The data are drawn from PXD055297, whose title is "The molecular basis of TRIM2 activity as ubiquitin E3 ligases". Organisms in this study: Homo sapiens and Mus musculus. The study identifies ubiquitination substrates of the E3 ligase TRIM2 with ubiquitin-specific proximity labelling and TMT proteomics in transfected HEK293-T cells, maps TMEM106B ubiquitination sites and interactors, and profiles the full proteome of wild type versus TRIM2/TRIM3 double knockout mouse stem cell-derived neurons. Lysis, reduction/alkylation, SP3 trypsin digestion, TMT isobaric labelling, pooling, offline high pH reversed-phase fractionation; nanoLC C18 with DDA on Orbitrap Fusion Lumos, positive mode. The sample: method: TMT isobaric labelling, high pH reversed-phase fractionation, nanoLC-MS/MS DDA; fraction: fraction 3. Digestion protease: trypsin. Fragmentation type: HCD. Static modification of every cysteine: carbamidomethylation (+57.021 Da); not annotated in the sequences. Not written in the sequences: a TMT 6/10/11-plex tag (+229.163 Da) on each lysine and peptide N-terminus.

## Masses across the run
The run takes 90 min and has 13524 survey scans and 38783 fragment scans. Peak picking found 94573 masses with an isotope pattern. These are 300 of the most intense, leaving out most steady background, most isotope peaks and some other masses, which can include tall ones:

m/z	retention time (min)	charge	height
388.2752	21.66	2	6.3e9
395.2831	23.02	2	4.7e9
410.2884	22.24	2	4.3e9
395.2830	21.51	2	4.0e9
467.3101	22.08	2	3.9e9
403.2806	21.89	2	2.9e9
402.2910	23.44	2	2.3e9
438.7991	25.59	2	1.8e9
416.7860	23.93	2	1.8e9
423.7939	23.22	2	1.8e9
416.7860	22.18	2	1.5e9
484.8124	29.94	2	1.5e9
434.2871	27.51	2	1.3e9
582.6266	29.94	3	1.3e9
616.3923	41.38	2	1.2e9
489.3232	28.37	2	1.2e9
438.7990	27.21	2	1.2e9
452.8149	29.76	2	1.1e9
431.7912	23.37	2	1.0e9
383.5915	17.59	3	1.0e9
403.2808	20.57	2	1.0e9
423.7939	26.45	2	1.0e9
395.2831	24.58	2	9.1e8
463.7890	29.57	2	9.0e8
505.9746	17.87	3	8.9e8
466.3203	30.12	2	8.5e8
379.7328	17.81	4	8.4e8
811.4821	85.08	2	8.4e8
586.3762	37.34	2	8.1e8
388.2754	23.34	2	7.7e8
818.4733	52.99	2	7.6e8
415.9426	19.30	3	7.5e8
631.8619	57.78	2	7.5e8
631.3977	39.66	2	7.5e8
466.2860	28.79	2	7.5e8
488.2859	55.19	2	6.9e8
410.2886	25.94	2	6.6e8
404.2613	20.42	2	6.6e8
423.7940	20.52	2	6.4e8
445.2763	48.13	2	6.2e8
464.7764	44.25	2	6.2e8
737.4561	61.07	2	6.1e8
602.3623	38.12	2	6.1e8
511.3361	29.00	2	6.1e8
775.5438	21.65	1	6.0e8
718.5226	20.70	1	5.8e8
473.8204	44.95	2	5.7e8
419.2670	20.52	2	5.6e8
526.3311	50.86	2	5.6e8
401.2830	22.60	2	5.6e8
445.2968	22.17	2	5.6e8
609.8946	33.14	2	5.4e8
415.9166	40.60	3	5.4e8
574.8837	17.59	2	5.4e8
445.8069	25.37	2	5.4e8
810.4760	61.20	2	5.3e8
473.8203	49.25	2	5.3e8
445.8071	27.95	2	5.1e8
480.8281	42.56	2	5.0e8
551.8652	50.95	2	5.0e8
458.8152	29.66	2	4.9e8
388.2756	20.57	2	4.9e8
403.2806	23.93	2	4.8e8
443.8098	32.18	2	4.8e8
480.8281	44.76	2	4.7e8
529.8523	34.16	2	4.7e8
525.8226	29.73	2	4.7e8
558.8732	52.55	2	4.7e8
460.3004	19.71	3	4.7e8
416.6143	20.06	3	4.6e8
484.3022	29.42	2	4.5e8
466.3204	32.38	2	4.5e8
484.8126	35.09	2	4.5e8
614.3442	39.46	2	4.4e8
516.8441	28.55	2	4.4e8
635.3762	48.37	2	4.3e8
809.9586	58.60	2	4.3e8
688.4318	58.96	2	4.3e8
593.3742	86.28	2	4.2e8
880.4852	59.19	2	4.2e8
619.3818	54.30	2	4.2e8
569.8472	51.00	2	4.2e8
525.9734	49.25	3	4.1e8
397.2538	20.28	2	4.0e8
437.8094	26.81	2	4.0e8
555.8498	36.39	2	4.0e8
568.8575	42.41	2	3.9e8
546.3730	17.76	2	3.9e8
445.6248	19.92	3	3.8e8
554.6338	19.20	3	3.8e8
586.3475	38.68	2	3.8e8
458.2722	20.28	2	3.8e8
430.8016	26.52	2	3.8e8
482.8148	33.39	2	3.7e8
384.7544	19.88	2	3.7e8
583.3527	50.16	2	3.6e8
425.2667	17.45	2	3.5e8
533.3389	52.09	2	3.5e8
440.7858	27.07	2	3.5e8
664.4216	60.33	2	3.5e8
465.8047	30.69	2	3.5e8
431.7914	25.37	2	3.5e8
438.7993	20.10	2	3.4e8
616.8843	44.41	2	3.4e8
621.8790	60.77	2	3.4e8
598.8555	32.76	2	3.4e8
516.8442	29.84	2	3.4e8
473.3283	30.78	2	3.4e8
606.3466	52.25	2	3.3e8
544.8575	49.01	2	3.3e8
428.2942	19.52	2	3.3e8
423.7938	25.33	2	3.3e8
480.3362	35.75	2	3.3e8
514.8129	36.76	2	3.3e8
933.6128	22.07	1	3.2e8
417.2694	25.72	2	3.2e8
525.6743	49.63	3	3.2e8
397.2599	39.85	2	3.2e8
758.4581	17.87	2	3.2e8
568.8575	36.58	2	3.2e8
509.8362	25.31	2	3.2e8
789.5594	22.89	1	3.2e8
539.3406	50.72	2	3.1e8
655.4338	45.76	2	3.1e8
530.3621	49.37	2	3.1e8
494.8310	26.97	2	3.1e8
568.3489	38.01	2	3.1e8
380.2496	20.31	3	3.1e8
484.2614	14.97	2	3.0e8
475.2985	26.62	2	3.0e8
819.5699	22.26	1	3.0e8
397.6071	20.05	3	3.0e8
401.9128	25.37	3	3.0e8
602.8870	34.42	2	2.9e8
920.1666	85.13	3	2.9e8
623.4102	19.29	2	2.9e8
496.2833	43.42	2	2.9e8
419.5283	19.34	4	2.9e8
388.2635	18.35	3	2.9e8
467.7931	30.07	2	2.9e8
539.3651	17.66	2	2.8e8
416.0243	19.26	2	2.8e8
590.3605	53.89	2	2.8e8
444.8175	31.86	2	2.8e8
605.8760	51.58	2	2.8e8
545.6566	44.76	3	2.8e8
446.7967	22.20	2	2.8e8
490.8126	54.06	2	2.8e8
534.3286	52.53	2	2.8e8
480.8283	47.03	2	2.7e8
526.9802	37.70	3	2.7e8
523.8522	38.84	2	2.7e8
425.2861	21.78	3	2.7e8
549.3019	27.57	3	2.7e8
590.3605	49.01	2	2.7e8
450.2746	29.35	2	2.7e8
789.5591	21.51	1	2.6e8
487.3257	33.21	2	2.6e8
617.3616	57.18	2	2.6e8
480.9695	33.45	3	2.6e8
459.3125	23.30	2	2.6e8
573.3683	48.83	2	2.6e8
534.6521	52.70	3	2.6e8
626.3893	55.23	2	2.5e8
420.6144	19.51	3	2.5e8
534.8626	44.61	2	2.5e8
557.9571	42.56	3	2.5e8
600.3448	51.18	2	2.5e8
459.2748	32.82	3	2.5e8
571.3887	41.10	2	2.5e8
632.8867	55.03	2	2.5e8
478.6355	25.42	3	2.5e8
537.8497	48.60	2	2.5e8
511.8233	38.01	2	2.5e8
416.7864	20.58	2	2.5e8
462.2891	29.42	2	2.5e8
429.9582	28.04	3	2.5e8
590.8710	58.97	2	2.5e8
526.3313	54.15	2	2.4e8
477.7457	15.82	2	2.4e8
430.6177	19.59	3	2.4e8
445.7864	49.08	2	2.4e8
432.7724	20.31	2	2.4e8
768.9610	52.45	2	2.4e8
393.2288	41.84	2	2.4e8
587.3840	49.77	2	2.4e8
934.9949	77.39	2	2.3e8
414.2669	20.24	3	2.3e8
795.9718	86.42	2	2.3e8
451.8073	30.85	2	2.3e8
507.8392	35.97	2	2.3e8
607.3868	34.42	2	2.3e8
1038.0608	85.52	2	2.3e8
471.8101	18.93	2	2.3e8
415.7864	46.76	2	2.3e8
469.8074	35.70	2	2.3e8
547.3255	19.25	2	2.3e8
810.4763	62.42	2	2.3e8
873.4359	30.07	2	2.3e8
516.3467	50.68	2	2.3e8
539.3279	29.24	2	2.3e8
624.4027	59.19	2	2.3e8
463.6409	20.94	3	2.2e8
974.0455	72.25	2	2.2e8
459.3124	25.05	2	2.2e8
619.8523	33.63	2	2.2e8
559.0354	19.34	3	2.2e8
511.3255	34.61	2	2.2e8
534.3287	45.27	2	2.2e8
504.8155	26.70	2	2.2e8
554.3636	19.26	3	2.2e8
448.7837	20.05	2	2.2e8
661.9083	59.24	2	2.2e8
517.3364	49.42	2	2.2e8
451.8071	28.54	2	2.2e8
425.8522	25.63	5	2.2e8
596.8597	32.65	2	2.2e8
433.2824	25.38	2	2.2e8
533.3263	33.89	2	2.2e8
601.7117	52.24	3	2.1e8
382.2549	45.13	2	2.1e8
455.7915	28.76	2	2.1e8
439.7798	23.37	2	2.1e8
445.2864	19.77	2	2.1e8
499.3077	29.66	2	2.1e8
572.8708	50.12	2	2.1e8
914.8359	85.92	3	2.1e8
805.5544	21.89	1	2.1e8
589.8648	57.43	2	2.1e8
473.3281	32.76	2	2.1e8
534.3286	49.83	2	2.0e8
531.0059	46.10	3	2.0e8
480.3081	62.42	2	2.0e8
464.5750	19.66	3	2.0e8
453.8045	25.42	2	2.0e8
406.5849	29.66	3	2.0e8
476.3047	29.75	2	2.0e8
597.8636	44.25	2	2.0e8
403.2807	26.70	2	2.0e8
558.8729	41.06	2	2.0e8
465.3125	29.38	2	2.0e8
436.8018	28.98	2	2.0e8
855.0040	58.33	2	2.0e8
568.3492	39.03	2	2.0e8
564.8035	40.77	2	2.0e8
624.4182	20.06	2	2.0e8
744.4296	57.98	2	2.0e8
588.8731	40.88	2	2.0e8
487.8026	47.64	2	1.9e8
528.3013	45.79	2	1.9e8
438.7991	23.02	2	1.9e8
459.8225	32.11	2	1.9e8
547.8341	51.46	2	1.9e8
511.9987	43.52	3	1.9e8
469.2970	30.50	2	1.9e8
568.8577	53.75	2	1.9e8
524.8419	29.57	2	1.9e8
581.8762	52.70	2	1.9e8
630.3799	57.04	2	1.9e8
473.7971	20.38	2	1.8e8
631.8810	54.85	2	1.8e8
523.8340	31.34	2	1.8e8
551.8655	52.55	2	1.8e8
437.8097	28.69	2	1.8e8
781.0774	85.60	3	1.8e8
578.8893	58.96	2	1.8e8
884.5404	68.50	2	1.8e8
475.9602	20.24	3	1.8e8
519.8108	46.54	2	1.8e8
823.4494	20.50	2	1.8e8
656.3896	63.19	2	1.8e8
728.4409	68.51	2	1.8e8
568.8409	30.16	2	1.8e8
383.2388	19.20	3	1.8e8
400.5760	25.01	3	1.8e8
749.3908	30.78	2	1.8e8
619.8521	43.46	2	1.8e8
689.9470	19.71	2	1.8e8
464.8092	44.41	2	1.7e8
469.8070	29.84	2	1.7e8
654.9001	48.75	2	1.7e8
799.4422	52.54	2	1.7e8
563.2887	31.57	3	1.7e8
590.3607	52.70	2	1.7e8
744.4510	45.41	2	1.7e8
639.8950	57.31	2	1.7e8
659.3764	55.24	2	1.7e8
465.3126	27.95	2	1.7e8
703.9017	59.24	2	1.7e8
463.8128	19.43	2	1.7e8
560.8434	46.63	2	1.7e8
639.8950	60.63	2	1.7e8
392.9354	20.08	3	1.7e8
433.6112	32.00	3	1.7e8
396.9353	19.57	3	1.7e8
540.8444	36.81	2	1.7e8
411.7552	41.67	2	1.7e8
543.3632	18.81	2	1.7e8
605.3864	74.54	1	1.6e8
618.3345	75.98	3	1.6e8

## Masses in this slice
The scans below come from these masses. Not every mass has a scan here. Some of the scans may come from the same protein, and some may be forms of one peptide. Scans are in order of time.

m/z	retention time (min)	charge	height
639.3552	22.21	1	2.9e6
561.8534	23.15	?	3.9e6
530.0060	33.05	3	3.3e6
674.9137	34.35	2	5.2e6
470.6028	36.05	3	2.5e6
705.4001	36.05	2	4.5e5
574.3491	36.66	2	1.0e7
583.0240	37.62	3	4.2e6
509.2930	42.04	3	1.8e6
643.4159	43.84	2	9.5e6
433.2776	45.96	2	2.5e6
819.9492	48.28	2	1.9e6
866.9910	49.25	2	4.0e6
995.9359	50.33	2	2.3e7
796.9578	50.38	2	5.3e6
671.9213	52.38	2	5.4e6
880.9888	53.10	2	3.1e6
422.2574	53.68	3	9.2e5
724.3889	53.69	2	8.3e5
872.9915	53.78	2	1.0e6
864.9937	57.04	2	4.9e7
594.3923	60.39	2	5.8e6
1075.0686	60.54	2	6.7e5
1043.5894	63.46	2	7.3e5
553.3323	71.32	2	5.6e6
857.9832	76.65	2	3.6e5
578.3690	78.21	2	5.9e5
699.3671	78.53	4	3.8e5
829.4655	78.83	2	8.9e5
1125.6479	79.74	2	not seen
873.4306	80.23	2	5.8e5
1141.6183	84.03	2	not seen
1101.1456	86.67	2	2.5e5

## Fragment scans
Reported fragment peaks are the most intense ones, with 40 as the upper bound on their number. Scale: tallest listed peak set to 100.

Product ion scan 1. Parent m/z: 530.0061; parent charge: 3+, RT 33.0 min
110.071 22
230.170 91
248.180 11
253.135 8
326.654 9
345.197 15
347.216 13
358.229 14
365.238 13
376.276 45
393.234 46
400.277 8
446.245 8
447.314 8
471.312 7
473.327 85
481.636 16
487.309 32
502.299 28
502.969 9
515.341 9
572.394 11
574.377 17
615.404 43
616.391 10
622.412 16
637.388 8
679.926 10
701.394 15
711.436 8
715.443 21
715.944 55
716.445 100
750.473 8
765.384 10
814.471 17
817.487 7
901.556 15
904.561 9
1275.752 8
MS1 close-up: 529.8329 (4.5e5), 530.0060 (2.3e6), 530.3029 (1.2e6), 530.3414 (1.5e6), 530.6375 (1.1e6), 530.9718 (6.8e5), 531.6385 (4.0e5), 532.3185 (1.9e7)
Leading candidate: DTLGKPAAK
Estimated probability: 0.99
Lower-ranked matches: none
Labelled peaks:
376.276: y1 +K
447.314: y2 +A
615.404: y4 +PA
515.341: y6²⁺ +GK
622.412: y8²⁺ +TL
345.197: b1 +D
446.245: b2 +T
487.309: b5²⁺ +LGK
230.170: whole tag

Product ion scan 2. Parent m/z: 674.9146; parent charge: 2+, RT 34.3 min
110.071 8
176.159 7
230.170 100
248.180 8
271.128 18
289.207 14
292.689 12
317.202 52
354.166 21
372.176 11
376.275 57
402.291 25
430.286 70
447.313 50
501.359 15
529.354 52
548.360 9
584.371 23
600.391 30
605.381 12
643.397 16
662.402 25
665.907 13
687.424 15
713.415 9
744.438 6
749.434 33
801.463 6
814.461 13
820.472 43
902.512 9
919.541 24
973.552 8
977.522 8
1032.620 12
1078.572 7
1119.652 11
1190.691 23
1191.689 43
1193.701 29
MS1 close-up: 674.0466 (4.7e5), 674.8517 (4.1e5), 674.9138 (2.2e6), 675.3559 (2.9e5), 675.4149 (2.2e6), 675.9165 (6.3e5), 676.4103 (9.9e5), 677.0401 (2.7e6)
Leading candidate: SLVASGGTAK
Estimated probability: 0.99
Lower-ranked matches: none
Labelled peaks:
376.275: y1 +K
447.313: y2 +A
548.360: y3 +T
605.381: y4 +G
662.402: y5 +G
749.434: y6 +S
820.472: y7 +A
919.541: y8 +V
1032.620: y9 +L
317.202: b1 +S
430.286: b2 +L
529.354: b3 +V
600.391: b4 +A
687.424: b5 +S
744.438: b6 +G
801.463: b7 +G
902.512: b8 +T
973.552: b9 +A
289.207: a1
402.291: a2
501.359: a3
665.907: precursor-H2O²⁺
230.170: whole tag

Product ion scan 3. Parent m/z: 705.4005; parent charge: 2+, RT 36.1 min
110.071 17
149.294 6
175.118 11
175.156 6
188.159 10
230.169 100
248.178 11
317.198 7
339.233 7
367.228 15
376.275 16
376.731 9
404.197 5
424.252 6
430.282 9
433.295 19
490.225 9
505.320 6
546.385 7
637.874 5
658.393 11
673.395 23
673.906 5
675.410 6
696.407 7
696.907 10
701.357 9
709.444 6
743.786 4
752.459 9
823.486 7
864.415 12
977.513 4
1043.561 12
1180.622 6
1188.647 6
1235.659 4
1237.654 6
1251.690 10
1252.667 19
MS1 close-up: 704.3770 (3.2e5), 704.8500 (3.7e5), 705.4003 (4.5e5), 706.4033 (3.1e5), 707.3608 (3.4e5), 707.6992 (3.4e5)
Leading candidate: HGYNYLGK
Estimated probability: 0.99
Lower-ranked matches: none
Labelled peaks:
376.275: y1 +K
433.295: y2 +G
546.385: y3 +L
709.444: y4 +Y
823.486: y5 +N
1043.561: y7 +GY
367.228: b1 +H
424.252: b2 +G
701.357: b4 +YN
864.415: b5 +Y
977.513: b6 +L
339.233: a1
696.407: precursor-H2O²⁺
110.071: immonium H
230.169: whole tag
696.907: precursor-H2O²⁺+i

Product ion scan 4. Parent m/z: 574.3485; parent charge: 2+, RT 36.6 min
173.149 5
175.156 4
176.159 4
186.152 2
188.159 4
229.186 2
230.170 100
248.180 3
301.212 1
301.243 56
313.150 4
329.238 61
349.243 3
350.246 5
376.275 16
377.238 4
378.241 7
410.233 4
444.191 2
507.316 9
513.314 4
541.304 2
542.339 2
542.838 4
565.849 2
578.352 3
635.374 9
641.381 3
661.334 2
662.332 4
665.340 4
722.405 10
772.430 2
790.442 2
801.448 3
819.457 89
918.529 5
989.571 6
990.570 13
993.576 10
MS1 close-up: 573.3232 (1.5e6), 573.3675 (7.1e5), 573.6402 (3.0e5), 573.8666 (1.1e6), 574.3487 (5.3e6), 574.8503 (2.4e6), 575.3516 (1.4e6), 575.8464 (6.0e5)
Leading candidate: VPSGAMK
Estimated probability: 0.99
Lower-ranked matches: none
Labelled peaks:
376.275: y1 +K
507.316: y2 +M
578.352: y3 +A
635.374: y4 +G
722.405: y5 +S
819.457: y6 +P
410.233: y6²⁺
329.238: b1 +V
641.381: b5
801.448: y6-H2O
301.243: a1
313.150: internal-PSGA
444.191: internal-PSGAM
230.170: whole tag

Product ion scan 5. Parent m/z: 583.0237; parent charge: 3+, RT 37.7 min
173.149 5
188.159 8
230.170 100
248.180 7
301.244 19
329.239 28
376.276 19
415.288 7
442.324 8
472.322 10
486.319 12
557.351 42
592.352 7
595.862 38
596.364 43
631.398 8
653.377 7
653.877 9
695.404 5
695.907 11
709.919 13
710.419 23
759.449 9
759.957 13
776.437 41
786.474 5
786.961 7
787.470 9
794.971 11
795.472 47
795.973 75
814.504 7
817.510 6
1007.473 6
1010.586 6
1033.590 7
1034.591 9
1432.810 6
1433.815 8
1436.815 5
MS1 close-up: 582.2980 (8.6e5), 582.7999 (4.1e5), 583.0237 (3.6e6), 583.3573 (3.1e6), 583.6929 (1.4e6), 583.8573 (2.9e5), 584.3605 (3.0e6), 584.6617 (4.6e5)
Leading candidate: VLDGKPSSEK
Estimated probability: 0.99
Lower-ranked matches: none
Labelled peaks:
376.276: y1 +K
592.352: y3 +SE
776.437: y5 +PS
595.862: y7²⁺ +GK
653.377: y8²⁺ +D
709.919: y9²⁺ +L
329.239: b1 +V
442.324: b2 +L
557.351: b3 +D
486.319: b5²⁺ +GK
596.364: b4-H2O
301.244: a1
230.170: whole tag
653.877: y8²⁺+i

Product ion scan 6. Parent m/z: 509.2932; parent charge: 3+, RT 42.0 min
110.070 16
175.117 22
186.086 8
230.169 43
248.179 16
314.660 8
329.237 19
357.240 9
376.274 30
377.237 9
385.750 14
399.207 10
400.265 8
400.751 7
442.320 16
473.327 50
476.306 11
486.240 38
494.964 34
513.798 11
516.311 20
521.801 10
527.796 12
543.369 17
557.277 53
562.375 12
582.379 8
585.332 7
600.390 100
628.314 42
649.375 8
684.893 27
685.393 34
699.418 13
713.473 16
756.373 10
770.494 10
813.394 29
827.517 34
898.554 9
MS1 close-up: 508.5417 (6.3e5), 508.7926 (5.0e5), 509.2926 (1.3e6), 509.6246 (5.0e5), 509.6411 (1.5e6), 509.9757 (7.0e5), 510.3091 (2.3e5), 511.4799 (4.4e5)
Leading candidate: VLTGLGGAAASSHR
Estimated probability: 0.99
Lower-ranked matches: none
Labelled peaks:
175.117: y1 +R
399.207: y3 +SH
486.240: y4 +S
557.277: y5 +A
628.314: y6 +A
314.660: y6²⁺
756.373: y8 +GA
813.394: y9 +G
329.237: b1 +V
442.320: b2 +L
543.369: b3 +T
600.390: b4 +G
713.473: b5 +L
770.494: b6 +G
827.517: b7 +G
898.554: b8 +A
582.379: b4-H2O
186.086: internal-GGA
110.070: immonium H
230.169: whole tag

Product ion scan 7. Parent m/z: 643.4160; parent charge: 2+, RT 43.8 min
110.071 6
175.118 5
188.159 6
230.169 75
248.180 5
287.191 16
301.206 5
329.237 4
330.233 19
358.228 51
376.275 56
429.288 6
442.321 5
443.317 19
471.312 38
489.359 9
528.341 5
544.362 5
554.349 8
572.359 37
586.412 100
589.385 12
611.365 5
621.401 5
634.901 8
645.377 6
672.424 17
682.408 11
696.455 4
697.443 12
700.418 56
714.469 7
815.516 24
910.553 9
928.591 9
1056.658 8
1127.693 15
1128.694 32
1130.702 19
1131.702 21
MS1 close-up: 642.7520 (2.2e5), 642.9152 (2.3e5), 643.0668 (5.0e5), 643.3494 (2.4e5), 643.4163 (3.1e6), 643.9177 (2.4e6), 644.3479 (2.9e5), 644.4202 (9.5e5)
Leading candidate: GAITQPLK
Estimated probability: 0.99
Lower-ranked matches: none
Labelled peaks:
376.275: y1 +K
489.359: y2 +L
586.412: y3 +P
714.469: y4 +Q
815.516: y5 +T
287.191: b1 +G
358.228: b2 +A
471.312: b3 +I
572.359: b4 +T
700.418: b5 +Q
910.553: b7 +PL
696.455: y4-H2O
697.443: y4-NH3
554.349: b4-H2O
682.408: b5-H2O
330.233: a2
443.317: a3
544.362: a4
672.424: a5
634.901: precursor-NH3²⁺
230.169: whole tag

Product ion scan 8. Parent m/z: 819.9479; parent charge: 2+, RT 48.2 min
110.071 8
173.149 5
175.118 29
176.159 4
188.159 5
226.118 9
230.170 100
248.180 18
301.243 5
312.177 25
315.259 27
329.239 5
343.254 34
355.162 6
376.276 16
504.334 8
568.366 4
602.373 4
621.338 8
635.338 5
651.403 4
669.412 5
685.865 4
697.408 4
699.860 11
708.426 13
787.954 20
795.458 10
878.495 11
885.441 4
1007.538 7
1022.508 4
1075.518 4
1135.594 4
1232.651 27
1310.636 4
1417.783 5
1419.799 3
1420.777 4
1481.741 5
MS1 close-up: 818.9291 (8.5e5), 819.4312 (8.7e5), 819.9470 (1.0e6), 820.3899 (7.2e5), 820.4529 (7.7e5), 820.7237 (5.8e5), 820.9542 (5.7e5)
Leading candidate: LPQEM[Oxidation]SGFQK
Estimated probability: 0.99
Lower-ranked matches: none
Labelled peaks:
376.276: y1 +K
504.334: y2 +Q
651.403: y3 +F
708.426: y4 +G
795.458: y5 +S
343.254: b1 +L
568.366: b3 +PQ
697.408: b4 +E
878.495: y6-CH4SO
1007.538: y7-CH4SO
1135.594: y8-CH4SO
1232.651: y9-CH4SO
315.259: a1
669.412: a4
787.954: precursor-CH4SO²⁺
355.162: internal-PQE
230.170: whole tag

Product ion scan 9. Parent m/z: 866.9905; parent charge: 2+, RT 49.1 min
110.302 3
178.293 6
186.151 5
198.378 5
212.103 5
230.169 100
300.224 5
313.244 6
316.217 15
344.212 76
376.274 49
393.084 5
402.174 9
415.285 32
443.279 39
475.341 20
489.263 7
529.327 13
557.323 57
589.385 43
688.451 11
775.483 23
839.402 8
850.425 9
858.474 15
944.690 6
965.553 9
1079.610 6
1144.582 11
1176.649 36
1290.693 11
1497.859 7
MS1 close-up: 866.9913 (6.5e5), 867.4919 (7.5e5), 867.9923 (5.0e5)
Leading candidate: NVNPNW[Trp->Kynurenin]SVNVK
Estimated probability: 0.90
Lower-ranked matches: none
Labelled peaks:
376.274: y1 +K
475.341: y2 +V
589.385: y3 +N
688.451: y4 +V
775.483: y5 +S
965.553: y6 +W[Trp->Kynurenin]
1079.610: y7 +N
1176.649: y8 +P
1290.693: y9 +N
344.212: b1 +N
443.279: b2 +V
557.323: b3 +N
1144.582: b8
316.217: a1
415.285: a2
529.327: a3
858.474: precursor-NH3²⁺
212.103: internal-NP
402.174: internal-PNW[Trp->Kynurenin]
230.169: whole tag

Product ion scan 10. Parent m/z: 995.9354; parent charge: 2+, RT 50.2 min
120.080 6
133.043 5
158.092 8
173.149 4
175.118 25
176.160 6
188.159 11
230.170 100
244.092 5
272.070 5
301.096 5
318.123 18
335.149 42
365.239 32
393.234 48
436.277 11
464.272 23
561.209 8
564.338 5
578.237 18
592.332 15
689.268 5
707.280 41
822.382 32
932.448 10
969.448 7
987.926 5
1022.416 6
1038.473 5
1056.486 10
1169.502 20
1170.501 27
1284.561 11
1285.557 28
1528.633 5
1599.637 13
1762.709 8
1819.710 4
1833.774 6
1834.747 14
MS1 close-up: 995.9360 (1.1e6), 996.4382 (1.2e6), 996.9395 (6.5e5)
Leading candidate: YAQDDFSLDENECR
Estimated probability: 0.99
Lower-ranked matches: none
Labelled peaks:
175.118: y1 +R
335.149: y2 +C
578.237: y4 +NE
707.280: y5 +E
1022.416: y8 +SLD
1169.502: y9 +F
393.234: b1 +Y
464.272: b2 +A
592.332: b3 +Q
822.382: b5 +DD
969.448: b6 +F
1056.486: b7 +S
158.092: y1-NH3
318.123: y2-NH3
561.209: y4-NH3
689.268: y5-H2O
1038.473: b7-H2O
365.239: a1
436.277: a2
564.338: a3
244.092: internal-QD
120.080: immonium F
133.043: immonium C(cam)
230.170: whole tag
1170.501: y9+i

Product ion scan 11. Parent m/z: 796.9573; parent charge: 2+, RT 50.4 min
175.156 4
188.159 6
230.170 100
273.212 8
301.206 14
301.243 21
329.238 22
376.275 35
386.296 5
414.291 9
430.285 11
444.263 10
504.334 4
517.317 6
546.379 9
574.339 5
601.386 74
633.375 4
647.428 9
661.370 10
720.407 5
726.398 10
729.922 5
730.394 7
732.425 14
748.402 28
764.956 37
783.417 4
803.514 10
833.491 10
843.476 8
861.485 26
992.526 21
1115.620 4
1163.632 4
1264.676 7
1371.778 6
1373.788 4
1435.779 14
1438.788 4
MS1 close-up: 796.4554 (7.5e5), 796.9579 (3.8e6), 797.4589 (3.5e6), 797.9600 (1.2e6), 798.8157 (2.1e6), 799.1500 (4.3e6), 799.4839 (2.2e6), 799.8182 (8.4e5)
Leading candidate: no peptide assigned

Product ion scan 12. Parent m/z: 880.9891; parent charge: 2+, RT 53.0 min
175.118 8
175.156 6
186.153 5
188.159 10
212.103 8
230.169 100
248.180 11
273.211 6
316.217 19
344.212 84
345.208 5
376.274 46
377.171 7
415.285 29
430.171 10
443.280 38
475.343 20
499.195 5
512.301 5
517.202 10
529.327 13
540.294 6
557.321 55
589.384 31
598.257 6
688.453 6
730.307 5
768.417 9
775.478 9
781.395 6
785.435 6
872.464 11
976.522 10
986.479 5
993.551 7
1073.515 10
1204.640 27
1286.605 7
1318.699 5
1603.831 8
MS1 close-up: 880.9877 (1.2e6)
Against scan 9, the neutral mass is about 28.00 Da heavier. Shared peaks include scan 9's b1, b2, b3, y1, y2, y3, y4 and y5. Shifted by that mass: scan 9's y6 to 993.551, y8 to 1204.640, y9 to 1318.699.
Leading candidate: NVNPNW[Dioxidation]SVNVK
Estimated probability: 0.90
Lower-ranked matches: none
Labelled peaks:
376.274: y1 +K
475.343: y2 +V
589.384: y3 +N
688.453: y4 +V
775.478: y5 +S
993.551: y6 +W[Dioxidation]
1204.640: y8 +PN
1318.699: y9 +N
344.212: b1 +N
443.280: b2 +V
557.321: b3 +N
768.417: b5 +PN
986.479: b6 +W[Dioxidation]
1073.515: b7 +S
976.522: y6-NH3
540.294: b3-NH3
316.217: a1
415.285: a2
529.327: a3
872.464: precursor-NH3²⁺
212.103: internal-NP
430.171: internal-PNW[Dioxidation]
517.202: internal-PNW[Dioxidation]S
730.307: internal-PNW[Dioxidation]SVN
230.169: whole tag

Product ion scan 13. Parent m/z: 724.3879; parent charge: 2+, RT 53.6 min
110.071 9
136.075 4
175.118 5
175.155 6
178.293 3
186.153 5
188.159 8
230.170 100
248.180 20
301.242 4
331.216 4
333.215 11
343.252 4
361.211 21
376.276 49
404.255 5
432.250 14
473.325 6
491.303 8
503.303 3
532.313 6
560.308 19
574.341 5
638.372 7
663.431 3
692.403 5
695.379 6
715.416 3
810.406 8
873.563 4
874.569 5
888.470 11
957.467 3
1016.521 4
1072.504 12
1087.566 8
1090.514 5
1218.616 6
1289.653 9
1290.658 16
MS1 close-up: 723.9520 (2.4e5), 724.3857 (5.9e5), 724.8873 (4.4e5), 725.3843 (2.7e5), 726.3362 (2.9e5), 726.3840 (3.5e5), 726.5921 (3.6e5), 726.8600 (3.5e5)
Leading candidate: MAQYSFDK
Estimated probability: 0.99
Lower-ranked matches: none
Labelled peaks:
376.276: y1 +K
491.303: y2 +D
638.372: y3 +F
888.470: y5 +YS
1016.521: y6 +Q
1087.566: y7 +A
361.211: b1 +M
432.250: b2 +A
560.308: b3 +Q
810.406: b5 +YS
957.467: b6 +F
1072.504: b7 +D
333.215: a1
404.255: a2
532.313: a3
136.075: immonium Y
230.170: whole tag

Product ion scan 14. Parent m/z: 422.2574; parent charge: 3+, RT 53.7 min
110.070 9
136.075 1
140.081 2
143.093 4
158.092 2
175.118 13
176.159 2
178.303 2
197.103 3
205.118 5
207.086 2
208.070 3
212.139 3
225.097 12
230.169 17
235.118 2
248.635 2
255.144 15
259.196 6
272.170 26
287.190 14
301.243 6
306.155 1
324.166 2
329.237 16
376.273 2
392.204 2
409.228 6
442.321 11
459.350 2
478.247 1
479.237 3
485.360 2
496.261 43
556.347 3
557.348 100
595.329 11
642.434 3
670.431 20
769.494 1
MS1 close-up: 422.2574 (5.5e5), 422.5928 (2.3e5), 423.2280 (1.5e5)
Leading candidate: VLDLVSHPR
Estimated probability: 0.99
Lower-ranked matches: none
Labelled peaks:
175.118: y1 +R
272.170: y2 +P
409.228: y3 +H
205.118: y3²⁺
496.261: y4 +S
248.635: y4²⁺
595.329: y5 +V
329.237: b1 +V
442.321: b2 +L
557.348: b3 +D
670.431: b4 +L
769.494: b5 +V
158.092: y1-NH3
255.144: y2-NH3
392.204: y3-NH3
478.247: y4-H2O
479.237: y4-NH3
301.243: a1
642.434: a4
197.103: internal-SH-CO
207.086: internal-SH-H2O
225.097: internal-SH
235.118: internal-HP
306.155: internal-VSH-H2O
324.166: internal-VSH
110.070: immonium H
230.169: whole tag

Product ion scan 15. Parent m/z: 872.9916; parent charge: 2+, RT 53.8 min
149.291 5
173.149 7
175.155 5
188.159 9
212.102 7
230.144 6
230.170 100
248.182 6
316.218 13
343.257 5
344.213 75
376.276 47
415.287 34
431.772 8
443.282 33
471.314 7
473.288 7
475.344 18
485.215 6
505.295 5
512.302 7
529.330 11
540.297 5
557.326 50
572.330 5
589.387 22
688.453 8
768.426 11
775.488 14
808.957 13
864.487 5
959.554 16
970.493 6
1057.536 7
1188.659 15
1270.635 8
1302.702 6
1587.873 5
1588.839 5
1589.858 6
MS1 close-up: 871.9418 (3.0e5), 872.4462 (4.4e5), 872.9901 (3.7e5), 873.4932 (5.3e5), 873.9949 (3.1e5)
Relative to scan 9, the neutral mass is about 12.00 Da heavier. Shared peaks include that scan's b1, b2, b3, y1, y2, y3, y4 and y5. Moved by the same mass: that scan's y8 to 1188.659, y9 to 1302.702.
Leading candidate: NVNPNW[Oxidation]SVNVK
Estimated probability: 0.70
Lower-ranked matches: none
Labelled peaks:
376.276: y1 +K
475.344: y2 +V
589.387: y3 +N
688.453: y4 +V
775.488: y5 +S
1188.659: y8 +PNW[Oxidation]
1302.702: y9 +N
344.213: b1 +N
443.282: b2 +V
557.326: b3 +N
768.426: b5 +PN
970.493: b6 +W[Oxidation]
1057.536: b7 +S
1270.635: b9 +VN
959.554: y6-H2O
540.297: b3-NH3
316.218: a1
415.287: a2
529.330: a3
212.102: internal-NP
230.170: whole tag

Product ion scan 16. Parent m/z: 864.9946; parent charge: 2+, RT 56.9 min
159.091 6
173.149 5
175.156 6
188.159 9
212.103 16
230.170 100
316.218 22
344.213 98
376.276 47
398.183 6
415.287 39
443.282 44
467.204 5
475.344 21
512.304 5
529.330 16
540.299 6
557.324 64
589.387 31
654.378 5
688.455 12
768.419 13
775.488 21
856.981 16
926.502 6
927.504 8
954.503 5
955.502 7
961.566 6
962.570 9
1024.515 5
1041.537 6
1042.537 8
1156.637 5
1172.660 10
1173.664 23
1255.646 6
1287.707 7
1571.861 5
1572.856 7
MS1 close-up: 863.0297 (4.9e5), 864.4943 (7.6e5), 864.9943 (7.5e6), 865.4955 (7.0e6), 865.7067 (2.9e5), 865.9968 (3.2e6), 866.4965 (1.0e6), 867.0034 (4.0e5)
Compared with scan 9, the neutral mass is about 3.99 Da lighter. Recurring here: that scan's b1, b2, b3, y1, y2, y3, y4 and y5. Moved by the same mass: that scan's y6 to 961.566, y8 to 1172.660.
Leading candidate: NVNPNWSVNVK
Estimated probability: 0.99
Lower-ranked matches: none
Labelled peaks:
376.276: y1 +K
475.344: y2 +V
589.387: y3 +N
688.455: y4 +V
775.488: y5 +S
961.566: y6 +W
1172.660: y8 +PN
344.213: b1 +N
443.282: b2 +V
557.324: b3 +N
654.378: b4 +P
768.419: b5 +N
954.503: b6 +W
1041.537: b7 +S
540.299: b3-NH3
316.218: a1
415.287: a2
529.330: a3
926.502: a6
212.103: internal-NP
398.183: internal-PNW
159.091: immonium W
230.170: whole tag

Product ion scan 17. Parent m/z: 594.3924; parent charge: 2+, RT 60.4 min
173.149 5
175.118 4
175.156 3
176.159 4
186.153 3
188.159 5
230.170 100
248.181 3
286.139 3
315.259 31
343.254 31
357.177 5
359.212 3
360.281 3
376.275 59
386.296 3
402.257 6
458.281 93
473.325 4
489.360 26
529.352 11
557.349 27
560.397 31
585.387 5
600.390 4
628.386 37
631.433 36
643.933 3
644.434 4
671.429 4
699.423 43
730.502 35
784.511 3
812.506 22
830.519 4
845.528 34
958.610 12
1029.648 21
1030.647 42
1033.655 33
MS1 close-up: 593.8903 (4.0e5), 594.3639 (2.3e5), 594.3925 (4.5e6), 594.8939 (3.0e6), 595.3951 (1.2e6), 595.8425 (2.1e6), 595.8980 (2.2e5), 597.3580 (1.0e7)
Leading candidate: IDVAAIK
Estimated probability: 0.99
Lower-ranked matches: none
Labelled peaks:
376.275: y1 +K
489.360: y2 +I
560.397: y3 +A
631.433: y4 +A
730.502: y5 +V
845.528: y6 +D
343.254: b1 +I
458.281: b2 +D
557.349: b3 +V
628.386: b4 +A
699.423: b5 +A
812.506: b6 +I
315.259: a1
529.352: a3
600.390: a4
671.429: a5
784.511: a6
585.387: precursor-H2O²⁺
286.139: internal-DVA
357.177: internal-DVAA
230.170: whole tag

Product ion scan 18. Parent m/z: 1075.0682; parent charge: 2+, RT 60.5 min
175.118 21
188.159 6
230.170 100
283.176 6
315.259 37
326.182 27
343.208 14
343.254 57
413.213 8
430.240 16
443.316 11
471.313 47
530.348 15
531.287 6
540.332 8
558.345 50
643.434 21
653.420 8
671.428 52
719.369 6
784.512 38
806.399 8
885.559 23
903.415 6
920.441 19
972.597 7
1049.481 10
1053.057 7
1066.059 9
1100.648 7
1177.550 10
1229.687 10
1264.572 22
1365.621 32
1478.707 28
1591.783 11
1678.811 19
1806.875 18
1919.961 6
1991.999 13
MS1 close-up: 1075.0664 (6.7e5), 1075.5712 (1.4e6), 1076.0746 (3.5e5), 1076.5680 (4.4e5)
Leading candidate: LQSLLTSQENSSTTSPAR
Estimated probability: 0.99
Lower-ranked matches: none
Labelled peaks:
175.118: y1 +R
343.208: y3 +PA
430.240: y4 +S
531.287: y5 +T
719.369: y7 +ST
806.399: y8 +S
920.441: y9 +N
1049.481: y10 +E
1177.550: y11 +Q
1264.572: y12 +S
1365.621: y13 +T
1478.707: y14 +L
1591.783: y15 +L
1678.811: y16 +S
1806.875: y17 +Q
343.254: b1 +L
471.313: b2 +Q
558.345: b3 +S
671.428: b4 +L
784.512: b5 +L
885.559: b6 +T
972.597: b7 +S
1100.648: b8 +Q
1229.687: b9 +E
326.182: y3-NH3
413.213: y4-NH3
903.415: y9-NH3
540.332: b3-H2O
653.420: b4-H2O
315.259: a1
443.316: a2
530.348: a3
643.434: a4
1066.059: precursor-H2O²⁺
230.170: whole tag

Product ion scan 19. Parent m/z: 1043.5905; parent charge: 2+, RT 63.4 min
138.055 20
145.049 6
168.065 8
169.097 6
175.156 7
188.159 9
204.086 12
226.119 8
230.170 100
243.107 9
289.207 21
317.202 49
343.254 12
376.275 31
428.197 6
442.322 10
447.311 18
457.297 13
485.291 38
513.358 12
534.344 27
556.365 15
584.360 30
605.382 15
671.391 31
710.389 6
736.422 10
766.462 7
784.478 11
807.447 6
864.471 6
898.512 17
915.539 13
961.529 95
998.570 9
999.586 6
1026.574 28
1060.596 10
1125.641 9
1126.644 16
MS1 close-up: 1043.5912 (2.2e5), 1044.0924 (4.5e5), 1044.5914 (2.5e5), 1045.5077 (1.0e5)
Leading candidate: SPAVSLNQVPGAMASAK
Estimated probability: 0.99
Lower-ranked matches: none
Labelled peaks:
376.275: y1 +K
447.311: y2 +A
534.344: y3 +S
605.382: y4 +A
736.422: y5 +M
864.471: y7 +GA
961.529: y8 +P
1060.596: y9 +V
317.202: b1 +S
485.291: b3 +PA
584.360: b4 +V
671.391: b5 +S
784.478: b6 +L
898.512: b7 +N
1026.574: b8 +Q
1125.641: b9 +V
766.462: b6-H2O
289.207: a1
457.297: a3
556.365: a4
169.097: internal-PA
226.119: internal-PGA
243.107: internal-NQ
428.197: internal-PGAMA
230.170: whole tag

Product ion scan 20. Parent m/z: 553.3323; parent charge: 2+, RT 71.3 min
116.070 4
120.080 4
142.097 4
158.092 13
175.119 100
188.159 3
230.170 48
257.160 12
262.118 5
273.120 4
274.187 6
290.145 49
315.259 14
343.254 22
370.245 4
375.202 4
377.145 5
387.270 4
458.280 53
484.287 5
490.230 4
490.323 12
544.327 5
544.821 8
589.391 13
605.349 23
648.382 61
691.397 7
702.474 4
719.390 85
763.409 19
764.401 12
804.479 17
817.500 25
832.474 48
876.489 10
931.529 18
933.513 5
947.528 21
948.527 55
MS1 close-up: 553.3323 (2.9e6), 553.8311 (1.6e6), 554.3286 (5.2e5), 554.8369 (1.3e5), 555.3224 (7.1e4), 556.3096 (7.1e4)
Leading candidate: LDFNLVR
Estimated probability: 0.99
Lower-ranked matches: none
Labelled peaks:
175.119: y1 +R
274.187: y2 +V
387.270: y3 +L
648.382: y5 +FN
763.409: y6 +D
343.254: b1 +L
458.280: b2 +D
605.349: b3 +F
719.390: b4 +N
832.474: b5 +L
158.092: y1-NH3
257.160: y2-NH3
370.245: y3-NH3
484.287: y4-NH3
315.259: a1
691.397: a4
804.479: a5
544.327: precursor-H2O²⁺
544.821: precursor-NH3²⁺
262.118: internal-FN
375.202: internal-FNL
377.145: internal-DFN
490.230: internal-DFNL
120.080: immonium F
230.170: whole tag

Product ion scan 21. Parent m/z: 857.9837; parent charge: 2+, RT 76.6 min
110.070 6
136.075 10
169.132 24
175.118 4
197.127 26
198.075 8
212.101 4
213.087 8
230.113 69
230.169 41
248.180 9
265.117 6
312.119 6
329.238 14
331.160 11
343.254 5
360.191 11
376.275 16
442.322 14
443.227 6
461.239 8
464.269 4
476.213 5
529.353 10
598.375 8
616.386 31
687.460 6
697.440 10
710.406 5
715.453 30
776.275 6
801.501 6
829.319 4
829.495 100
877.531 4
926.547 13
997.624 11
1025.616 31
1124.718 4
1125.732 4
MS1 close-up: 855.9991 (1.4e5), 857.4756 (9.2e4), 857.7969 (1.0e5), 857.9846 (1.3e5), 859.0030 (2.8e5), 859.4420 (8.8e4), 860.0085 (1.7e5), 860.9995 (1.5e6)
Leading candidate: VLSSVNPVPVYTPN
Estimated probability: 0.99
Lower-ranked matches: none
Labelled peaks:
230.113: y2 +PN
331.160: y3 +T
329.238: b1 +V
442.322: b2 +L
529.353: b3 +S
616.386: b4 +S
715.453: b5 +V
829.495: b6 +N
926.547: b7 +P
1025.616: b8 +V
212.101: y2-H2O
213.087: y2-NH3
476.213: y4-H2O
598.375: b4-H2O
697.440: b5-H2O
687.460: a5
801.501: a6
997.624: a8
169.132: internal-PV-CO
197.127: internal-PV
265.117: internal-YT
360.191: internal-PVY
461.239: internal-PVYT
136.075: immonium Y
230.169: whole tag

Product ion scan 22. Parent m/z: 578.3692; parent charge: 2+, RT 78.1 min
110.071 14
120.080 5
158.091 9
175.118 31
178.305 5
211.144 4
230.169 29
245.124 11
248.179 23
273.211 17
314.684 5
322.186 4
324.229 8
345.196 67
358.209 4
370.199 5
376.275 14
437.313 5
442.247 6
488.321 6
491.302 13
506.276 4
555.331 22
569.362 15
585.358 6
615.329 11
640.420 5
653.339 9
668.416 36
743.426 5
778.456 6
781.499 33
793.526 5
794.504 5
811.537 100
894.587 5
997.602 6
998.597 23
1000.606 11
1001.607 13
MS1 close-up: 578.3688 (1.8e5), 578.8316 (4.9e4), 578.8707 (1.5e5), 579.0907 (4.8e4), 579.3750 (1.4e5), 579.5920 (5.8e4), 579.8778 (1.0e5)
Leading candidate: DPLILLSR
Estimated probability: 0.99
Lower-ranked matches: none
Labelled peaks:
175.118: y1 +R
488.321: y4 +LLS
811.537: y7 +PLI
345.196: b1 +D
442.247: b2 +P
555.331: b3 +L
668.416: b4 +I
781.499: b5 +L
894.587: b6 +L
158.091: y1-NH3
245.124: y2-NH3
358.209: y3-NH3
793.526: y7-H2O
794.504: y7-NH3
640.420: a4
569.362: precursor-H2O²⁺
211.144: internal-PL
324.229: internal-PLI
437.313: internal-PLIL
230.169: whole tag

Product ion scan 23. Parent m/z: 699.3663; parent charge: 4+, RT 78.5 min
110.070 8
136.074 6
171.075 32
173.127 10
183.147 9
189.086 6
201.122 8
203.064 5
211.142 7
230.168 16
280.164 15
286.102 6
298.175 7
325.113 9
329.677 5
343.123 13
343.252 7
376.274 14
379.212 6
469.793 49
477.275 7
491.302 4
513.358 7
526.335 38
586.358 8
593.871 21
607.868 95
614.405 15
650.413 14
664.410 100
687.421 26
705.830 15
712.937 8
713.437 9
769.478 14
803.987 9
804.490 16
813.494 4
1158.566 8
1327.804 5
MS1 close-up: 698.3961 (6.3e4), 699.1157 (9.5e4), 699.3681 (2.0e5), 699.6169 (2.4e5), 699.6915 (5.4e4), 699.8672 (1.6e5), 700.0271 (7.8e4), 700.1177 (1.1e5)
Leading candidate: HKVDLYLPLSLDDSDSLGDSM[Oxidation]
Estimated probability: 0.90
Lower-ranked matches: none
Labelled peaks:
469.793: b4²⁺
526.335: b5²⁺ +L
607.868: b6²⁺ +Y
1327.804: b7 +L
664.410: b7²⁺
712.937: b8²⁺ +P
769.478: b9²⁺ +L
189.086: y2-CH4SO
803.987: b10-H2O²⁺
173.127: internal-LS-CO
183.147: internal-LP-CO
201.122: internal-LS
203.064: internal-DS
211.142: internal-LP
280.164: internal-PLS-H2O
298.175: internal-PLS
110.070: immonium H
136.074: immonium Y
230.168: whole tag
713.437: b8²⁺+i
804.490: b10-H2O²⁺+i

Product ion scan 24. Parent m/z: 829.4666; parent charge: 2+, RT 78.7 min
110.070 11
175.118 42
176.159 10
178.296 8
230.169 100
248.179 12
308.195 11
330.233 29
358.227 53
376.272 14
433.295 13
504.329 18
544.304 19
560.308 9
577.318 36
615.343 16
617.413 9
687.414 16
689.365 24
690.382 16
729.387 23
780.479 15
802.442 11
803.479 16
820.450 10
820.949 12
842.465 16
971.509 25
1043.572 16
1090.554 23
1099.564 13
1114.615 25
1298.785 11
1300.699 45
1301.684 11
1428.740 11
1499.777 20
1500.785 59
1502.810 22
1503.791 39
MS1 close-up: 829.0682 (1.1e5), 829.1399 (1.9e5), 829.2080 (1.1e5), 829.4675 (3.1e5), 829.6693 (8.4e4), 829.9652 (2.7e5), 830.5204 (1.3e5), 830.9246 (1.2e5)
Leading candidate: no reliable match

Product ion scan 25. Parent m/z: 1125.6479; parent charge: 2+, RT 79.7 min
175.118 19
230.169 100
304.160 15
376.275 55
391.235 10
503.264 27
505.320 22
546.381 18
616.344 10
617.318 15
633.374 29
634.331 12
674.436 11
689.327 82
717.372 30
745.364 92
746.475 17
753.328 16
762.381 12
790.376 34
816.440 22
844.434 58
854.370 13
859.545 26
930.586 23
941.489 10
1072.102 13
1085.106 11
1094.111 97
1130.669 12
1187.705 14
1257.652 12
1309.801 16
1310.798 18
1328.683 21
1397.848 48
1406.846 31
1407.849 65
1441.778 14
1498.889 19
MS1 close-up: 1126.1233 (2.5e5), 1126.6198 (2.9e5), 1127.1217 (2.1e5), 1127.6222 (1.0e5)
Leading candidate: SADNQVPPPVSAALQGIK
Estimated probability: 0.90
Lower-ranked matches: none
Labelled peaks:
376.275: y1 +K
546.381: y3 +GI
674.436: y4 +Q
1309.801: y11
1406.846: y12 +P
503.264: b3 +SAD
745.364: b5 +NQ
844.434: b6 +V
941.489: b7 +P
717.372: a5
816.440: a6
391.235: internal-VPPP
230.169: whole tag
1310.798: y11+i

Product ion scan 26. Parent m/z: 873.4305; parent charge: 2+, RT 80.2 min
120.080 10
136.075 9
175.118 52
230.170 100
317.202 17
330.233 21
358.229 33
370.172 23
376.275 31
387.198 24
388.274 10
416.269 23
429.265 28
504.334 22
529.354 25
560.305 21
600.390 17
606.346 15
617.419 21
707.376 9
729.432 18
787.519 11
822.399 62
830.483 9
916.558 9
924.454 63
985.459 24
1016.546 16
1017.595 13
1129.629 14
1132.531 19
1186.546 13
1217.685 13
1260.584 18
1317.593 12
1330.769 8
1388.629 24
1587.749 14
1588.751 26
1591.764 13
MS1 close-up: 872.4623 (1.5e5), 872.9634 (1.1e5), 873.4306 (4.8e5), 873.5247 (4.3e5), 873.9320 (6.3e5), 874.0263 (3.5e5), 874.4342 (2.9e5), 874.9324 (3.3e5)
Leading candidate: QAMFDYFQVPDR
Estimated probability: 0.99
Lower-ranked matches: none
Labelled peaks:
175.118: y1 +R
387.198: y3 +PD
924.454: y7
1186.546: y9 +FD
1317.593: y10 +M
1388.629: y11 +A
358.229: b1 +Q
429.265: b2 +A
560.305: b3 +M
707.376: b4 +F
822.399: b5 +D
985.459: b6 +Y
1132.531: b7 +F
1260.584: b8 +Q
370.172: y3-NH3
330.233: a1
120.080: immonium F
136.075: immonium Y
230.170: whole tag

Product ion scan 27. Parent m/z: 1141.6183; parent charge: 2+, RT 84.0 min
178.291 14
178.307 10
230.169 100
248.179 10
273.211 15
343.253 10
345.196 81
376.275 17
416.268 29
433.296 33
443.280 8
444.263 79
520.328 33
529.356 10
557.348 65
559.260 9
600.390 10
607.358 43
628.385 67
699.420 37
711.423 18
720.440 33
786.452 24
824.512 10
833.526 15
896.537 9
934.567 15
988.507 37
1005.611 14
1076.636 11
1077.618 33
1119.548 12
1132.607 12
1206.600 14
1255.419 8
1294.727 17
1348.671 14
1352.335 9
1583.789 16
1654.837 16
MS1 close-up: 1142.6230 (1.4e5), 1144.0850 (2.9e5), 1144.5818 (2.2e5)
Leading candidate: DVLAASSDMSAATLLSSGK
Estimated probability: 0.99
Lower-ranked matches: none
Labelled peaks:
376.275: y1 +K
433.296: y2 +G
520.328: y3 +S
607.358: y4 +S
720.440: y5 +L
833.526: y6 +L
934.567: y7 +T
1005.611: y8 +A
1076.636: y9 +A
1294.727: y11 +MS
1583.789: y14 +SSD
1654.837: y15 +A
345.196: b1 +D
444.263: b2 +V
557.348: b3 +L
628.385: b4 +A
699.420: b5 +A
786.452: b6 +S
988.507: b8 +SD
1119.548: b9 +M
1348.671: b12 +SAA
416.268: a2
529.356: a3
600.390: a4
1132.607: precursor-H2O²⁺
230.169: whole tag

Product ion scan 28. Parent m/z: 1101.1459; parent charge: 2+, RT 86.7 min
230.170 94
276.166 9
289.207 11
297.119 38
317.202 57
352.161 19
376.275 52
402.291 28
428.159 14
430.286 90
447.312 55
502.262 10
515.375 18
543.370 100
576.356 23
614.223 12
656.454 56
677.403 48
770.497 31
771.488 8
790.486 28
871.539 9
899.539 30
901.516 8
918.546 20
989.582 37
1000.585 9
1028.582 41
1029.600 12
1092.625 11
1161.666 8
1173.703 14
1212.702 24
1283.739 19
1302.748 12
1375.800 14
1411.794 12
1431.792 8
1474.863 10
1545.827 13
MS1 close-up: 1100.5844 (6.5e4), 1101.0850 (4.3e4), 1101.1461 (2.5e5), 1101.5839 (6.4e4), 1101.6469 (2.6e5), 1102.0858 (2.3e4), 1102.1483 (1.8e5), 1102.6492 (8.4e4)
Leading candidate: SLLLNEEALAQITEAK
Estimated probability: 0.99
Lower-ranked matches: none
Labelled peaks:
376.275: y1 +K
447.312: y2 +A
576.356: y3 +E
677.403: y4 +T
790.486: y5 +I
918.546: y6 +Q
989.582: y7 +A
1173.703: y9 +AL
1302.748: y10 +E
1431.792: y11 +E
1545.827: y12 +N
317.202: b1 +S
430.286: b2 +L
543.370: b3 +L
656.454: b4 +L
770.497: b5 +N
899.539: b6 +E
1028.582: b7 +E
1212.702: b9 +AL
1283.739: b10 +A
1411.794: b11 +Q
901.516: y6-NH3
289.207: a1
402.291: a2
515.375: a3
871.539: a6
1000.585: a7
1092.625: precursor-NH3²⁺
230.170: whole tag

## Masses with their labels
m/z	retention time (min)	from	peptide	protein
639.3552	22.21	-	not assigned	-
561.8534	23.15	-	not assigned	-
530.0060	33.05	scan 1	DTLGKPAAK	Poglut1
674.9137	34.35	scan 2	SLVASGGTAK	Atic
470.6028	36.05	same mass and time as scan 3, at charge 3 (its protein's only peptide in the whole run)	HGYNYLGK	Polr3b (rests on one peptide)
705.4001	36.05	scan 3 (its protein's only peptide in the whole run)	HGYNYLGK	Polr3b (rests on one peptide)
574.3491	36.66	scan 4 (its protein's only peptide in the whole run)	VPSGAMK	Maz (rests on one peptide)
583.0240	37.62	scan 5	VLDGKPSSEK	Znf532
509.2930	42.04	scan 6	VLTGLGGAAASSHR	Heatr5b
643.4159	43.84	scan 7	GAITQPLK	Znf532
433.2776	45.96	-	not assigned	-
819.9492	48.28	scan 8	LPQEM[Oxidation]SGFQK	Cr1l
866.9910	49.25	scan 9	NVNPNW[Trp->Kynurenin]SVNVK	Dcx (or a close relative)
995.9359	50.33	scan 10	YAQDDFSLDENECR	Dcx
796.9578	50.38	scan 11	not assigned	-
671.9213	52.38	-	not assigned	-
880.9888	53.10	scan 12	NVNPNW[Dioxidation]SVNVK	Dcx (or a close relative)
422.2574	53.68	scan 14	VLDLVSHPR	Heatr5b
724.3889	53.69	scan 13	MAQYSFDK	Heatr5b
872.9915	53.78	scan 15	NVNPNW[Oxidation]SVNVK (uncertain)	Dcx (or a close relative), if the peptide is right
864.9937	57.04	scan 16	NVNPNWSVNVK	Dcx (or a close relative)
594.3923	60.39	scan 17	IDVAAIK	Krr1
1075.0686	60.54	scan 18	LQSLLTSQENSSTTSPAR	Cr1l
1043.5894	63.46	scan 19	SPAVSLNQVPGAMASAK	Heatr5b
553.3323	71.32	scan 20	LDFNLVR	Atic
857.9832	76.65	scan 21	VLSSVNPVPVYTPN	Znf532
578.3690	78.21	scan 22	DPLILLSR	Poglut1
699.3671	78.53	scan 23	HKVDLYLPLSLDDSDSLGDSM[Oxidation]	Dcx
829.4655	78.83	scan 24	not assigned	-
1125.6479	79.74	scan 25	SADNQVPPPVSAALQGIK	Heatr5b
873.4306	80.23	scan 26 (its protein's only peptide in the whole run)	QAMFDYFQVPDR	Nagk (rests on one peptide)
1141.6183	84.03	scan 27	DVLAASSDMSAATLLSSGK	Heatr5b
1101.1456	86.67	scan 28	SLLLNEEALAQITEAK	Heatr5b

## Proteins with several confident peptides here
- Scans 1 and 22: 2 peptides of Protein O-glucosyltransferase 1 (Poglut1, Q8BYB9). These scans cover residues 219-226 and 247-255 of its 392 residues.
- Scans 2 and 20: 2 peptides of Bifunctional purine biosynthesis protein ATIC (Atic, Q9CWJ9). These scans cover residues 30-39 and 91-97 of its 592 residues.
- Scans 5, 7 and 21: 3 peptides of Zinc finger protein 532 (Znf532, Q6NXK2). These scans cover residues 238-247, 586-599 and 892-899 of its 1036 residues.
- Scans 6, 13, 14, 19, 25, 27 and 28: 7 peptides of HEAT repeat-containing protein 5B (Heatr5b, Q8C547). These scans cover residues 6-21, 163-176, 334-342, 892-899, 1194-1212, 1562-1578 and 1796-1813 of its 2070 residues.
- Scans 8 and 18: 2 peptides of Complement component receptor 1-like protein (Cr1l, Q64735). These scans cover residues 344-353 and 458-475 of its 483 residues.
- Scans 9, 10, 12, 16 and 23: 3 peptides of Neuronal migration protein doublecortin (Dcx, O88809). These scans cover residues 141-151, 259-272 and 346-366 of its 366 residues. 1 of the peptides could also come from a close relative. Scan 15 may belong here too.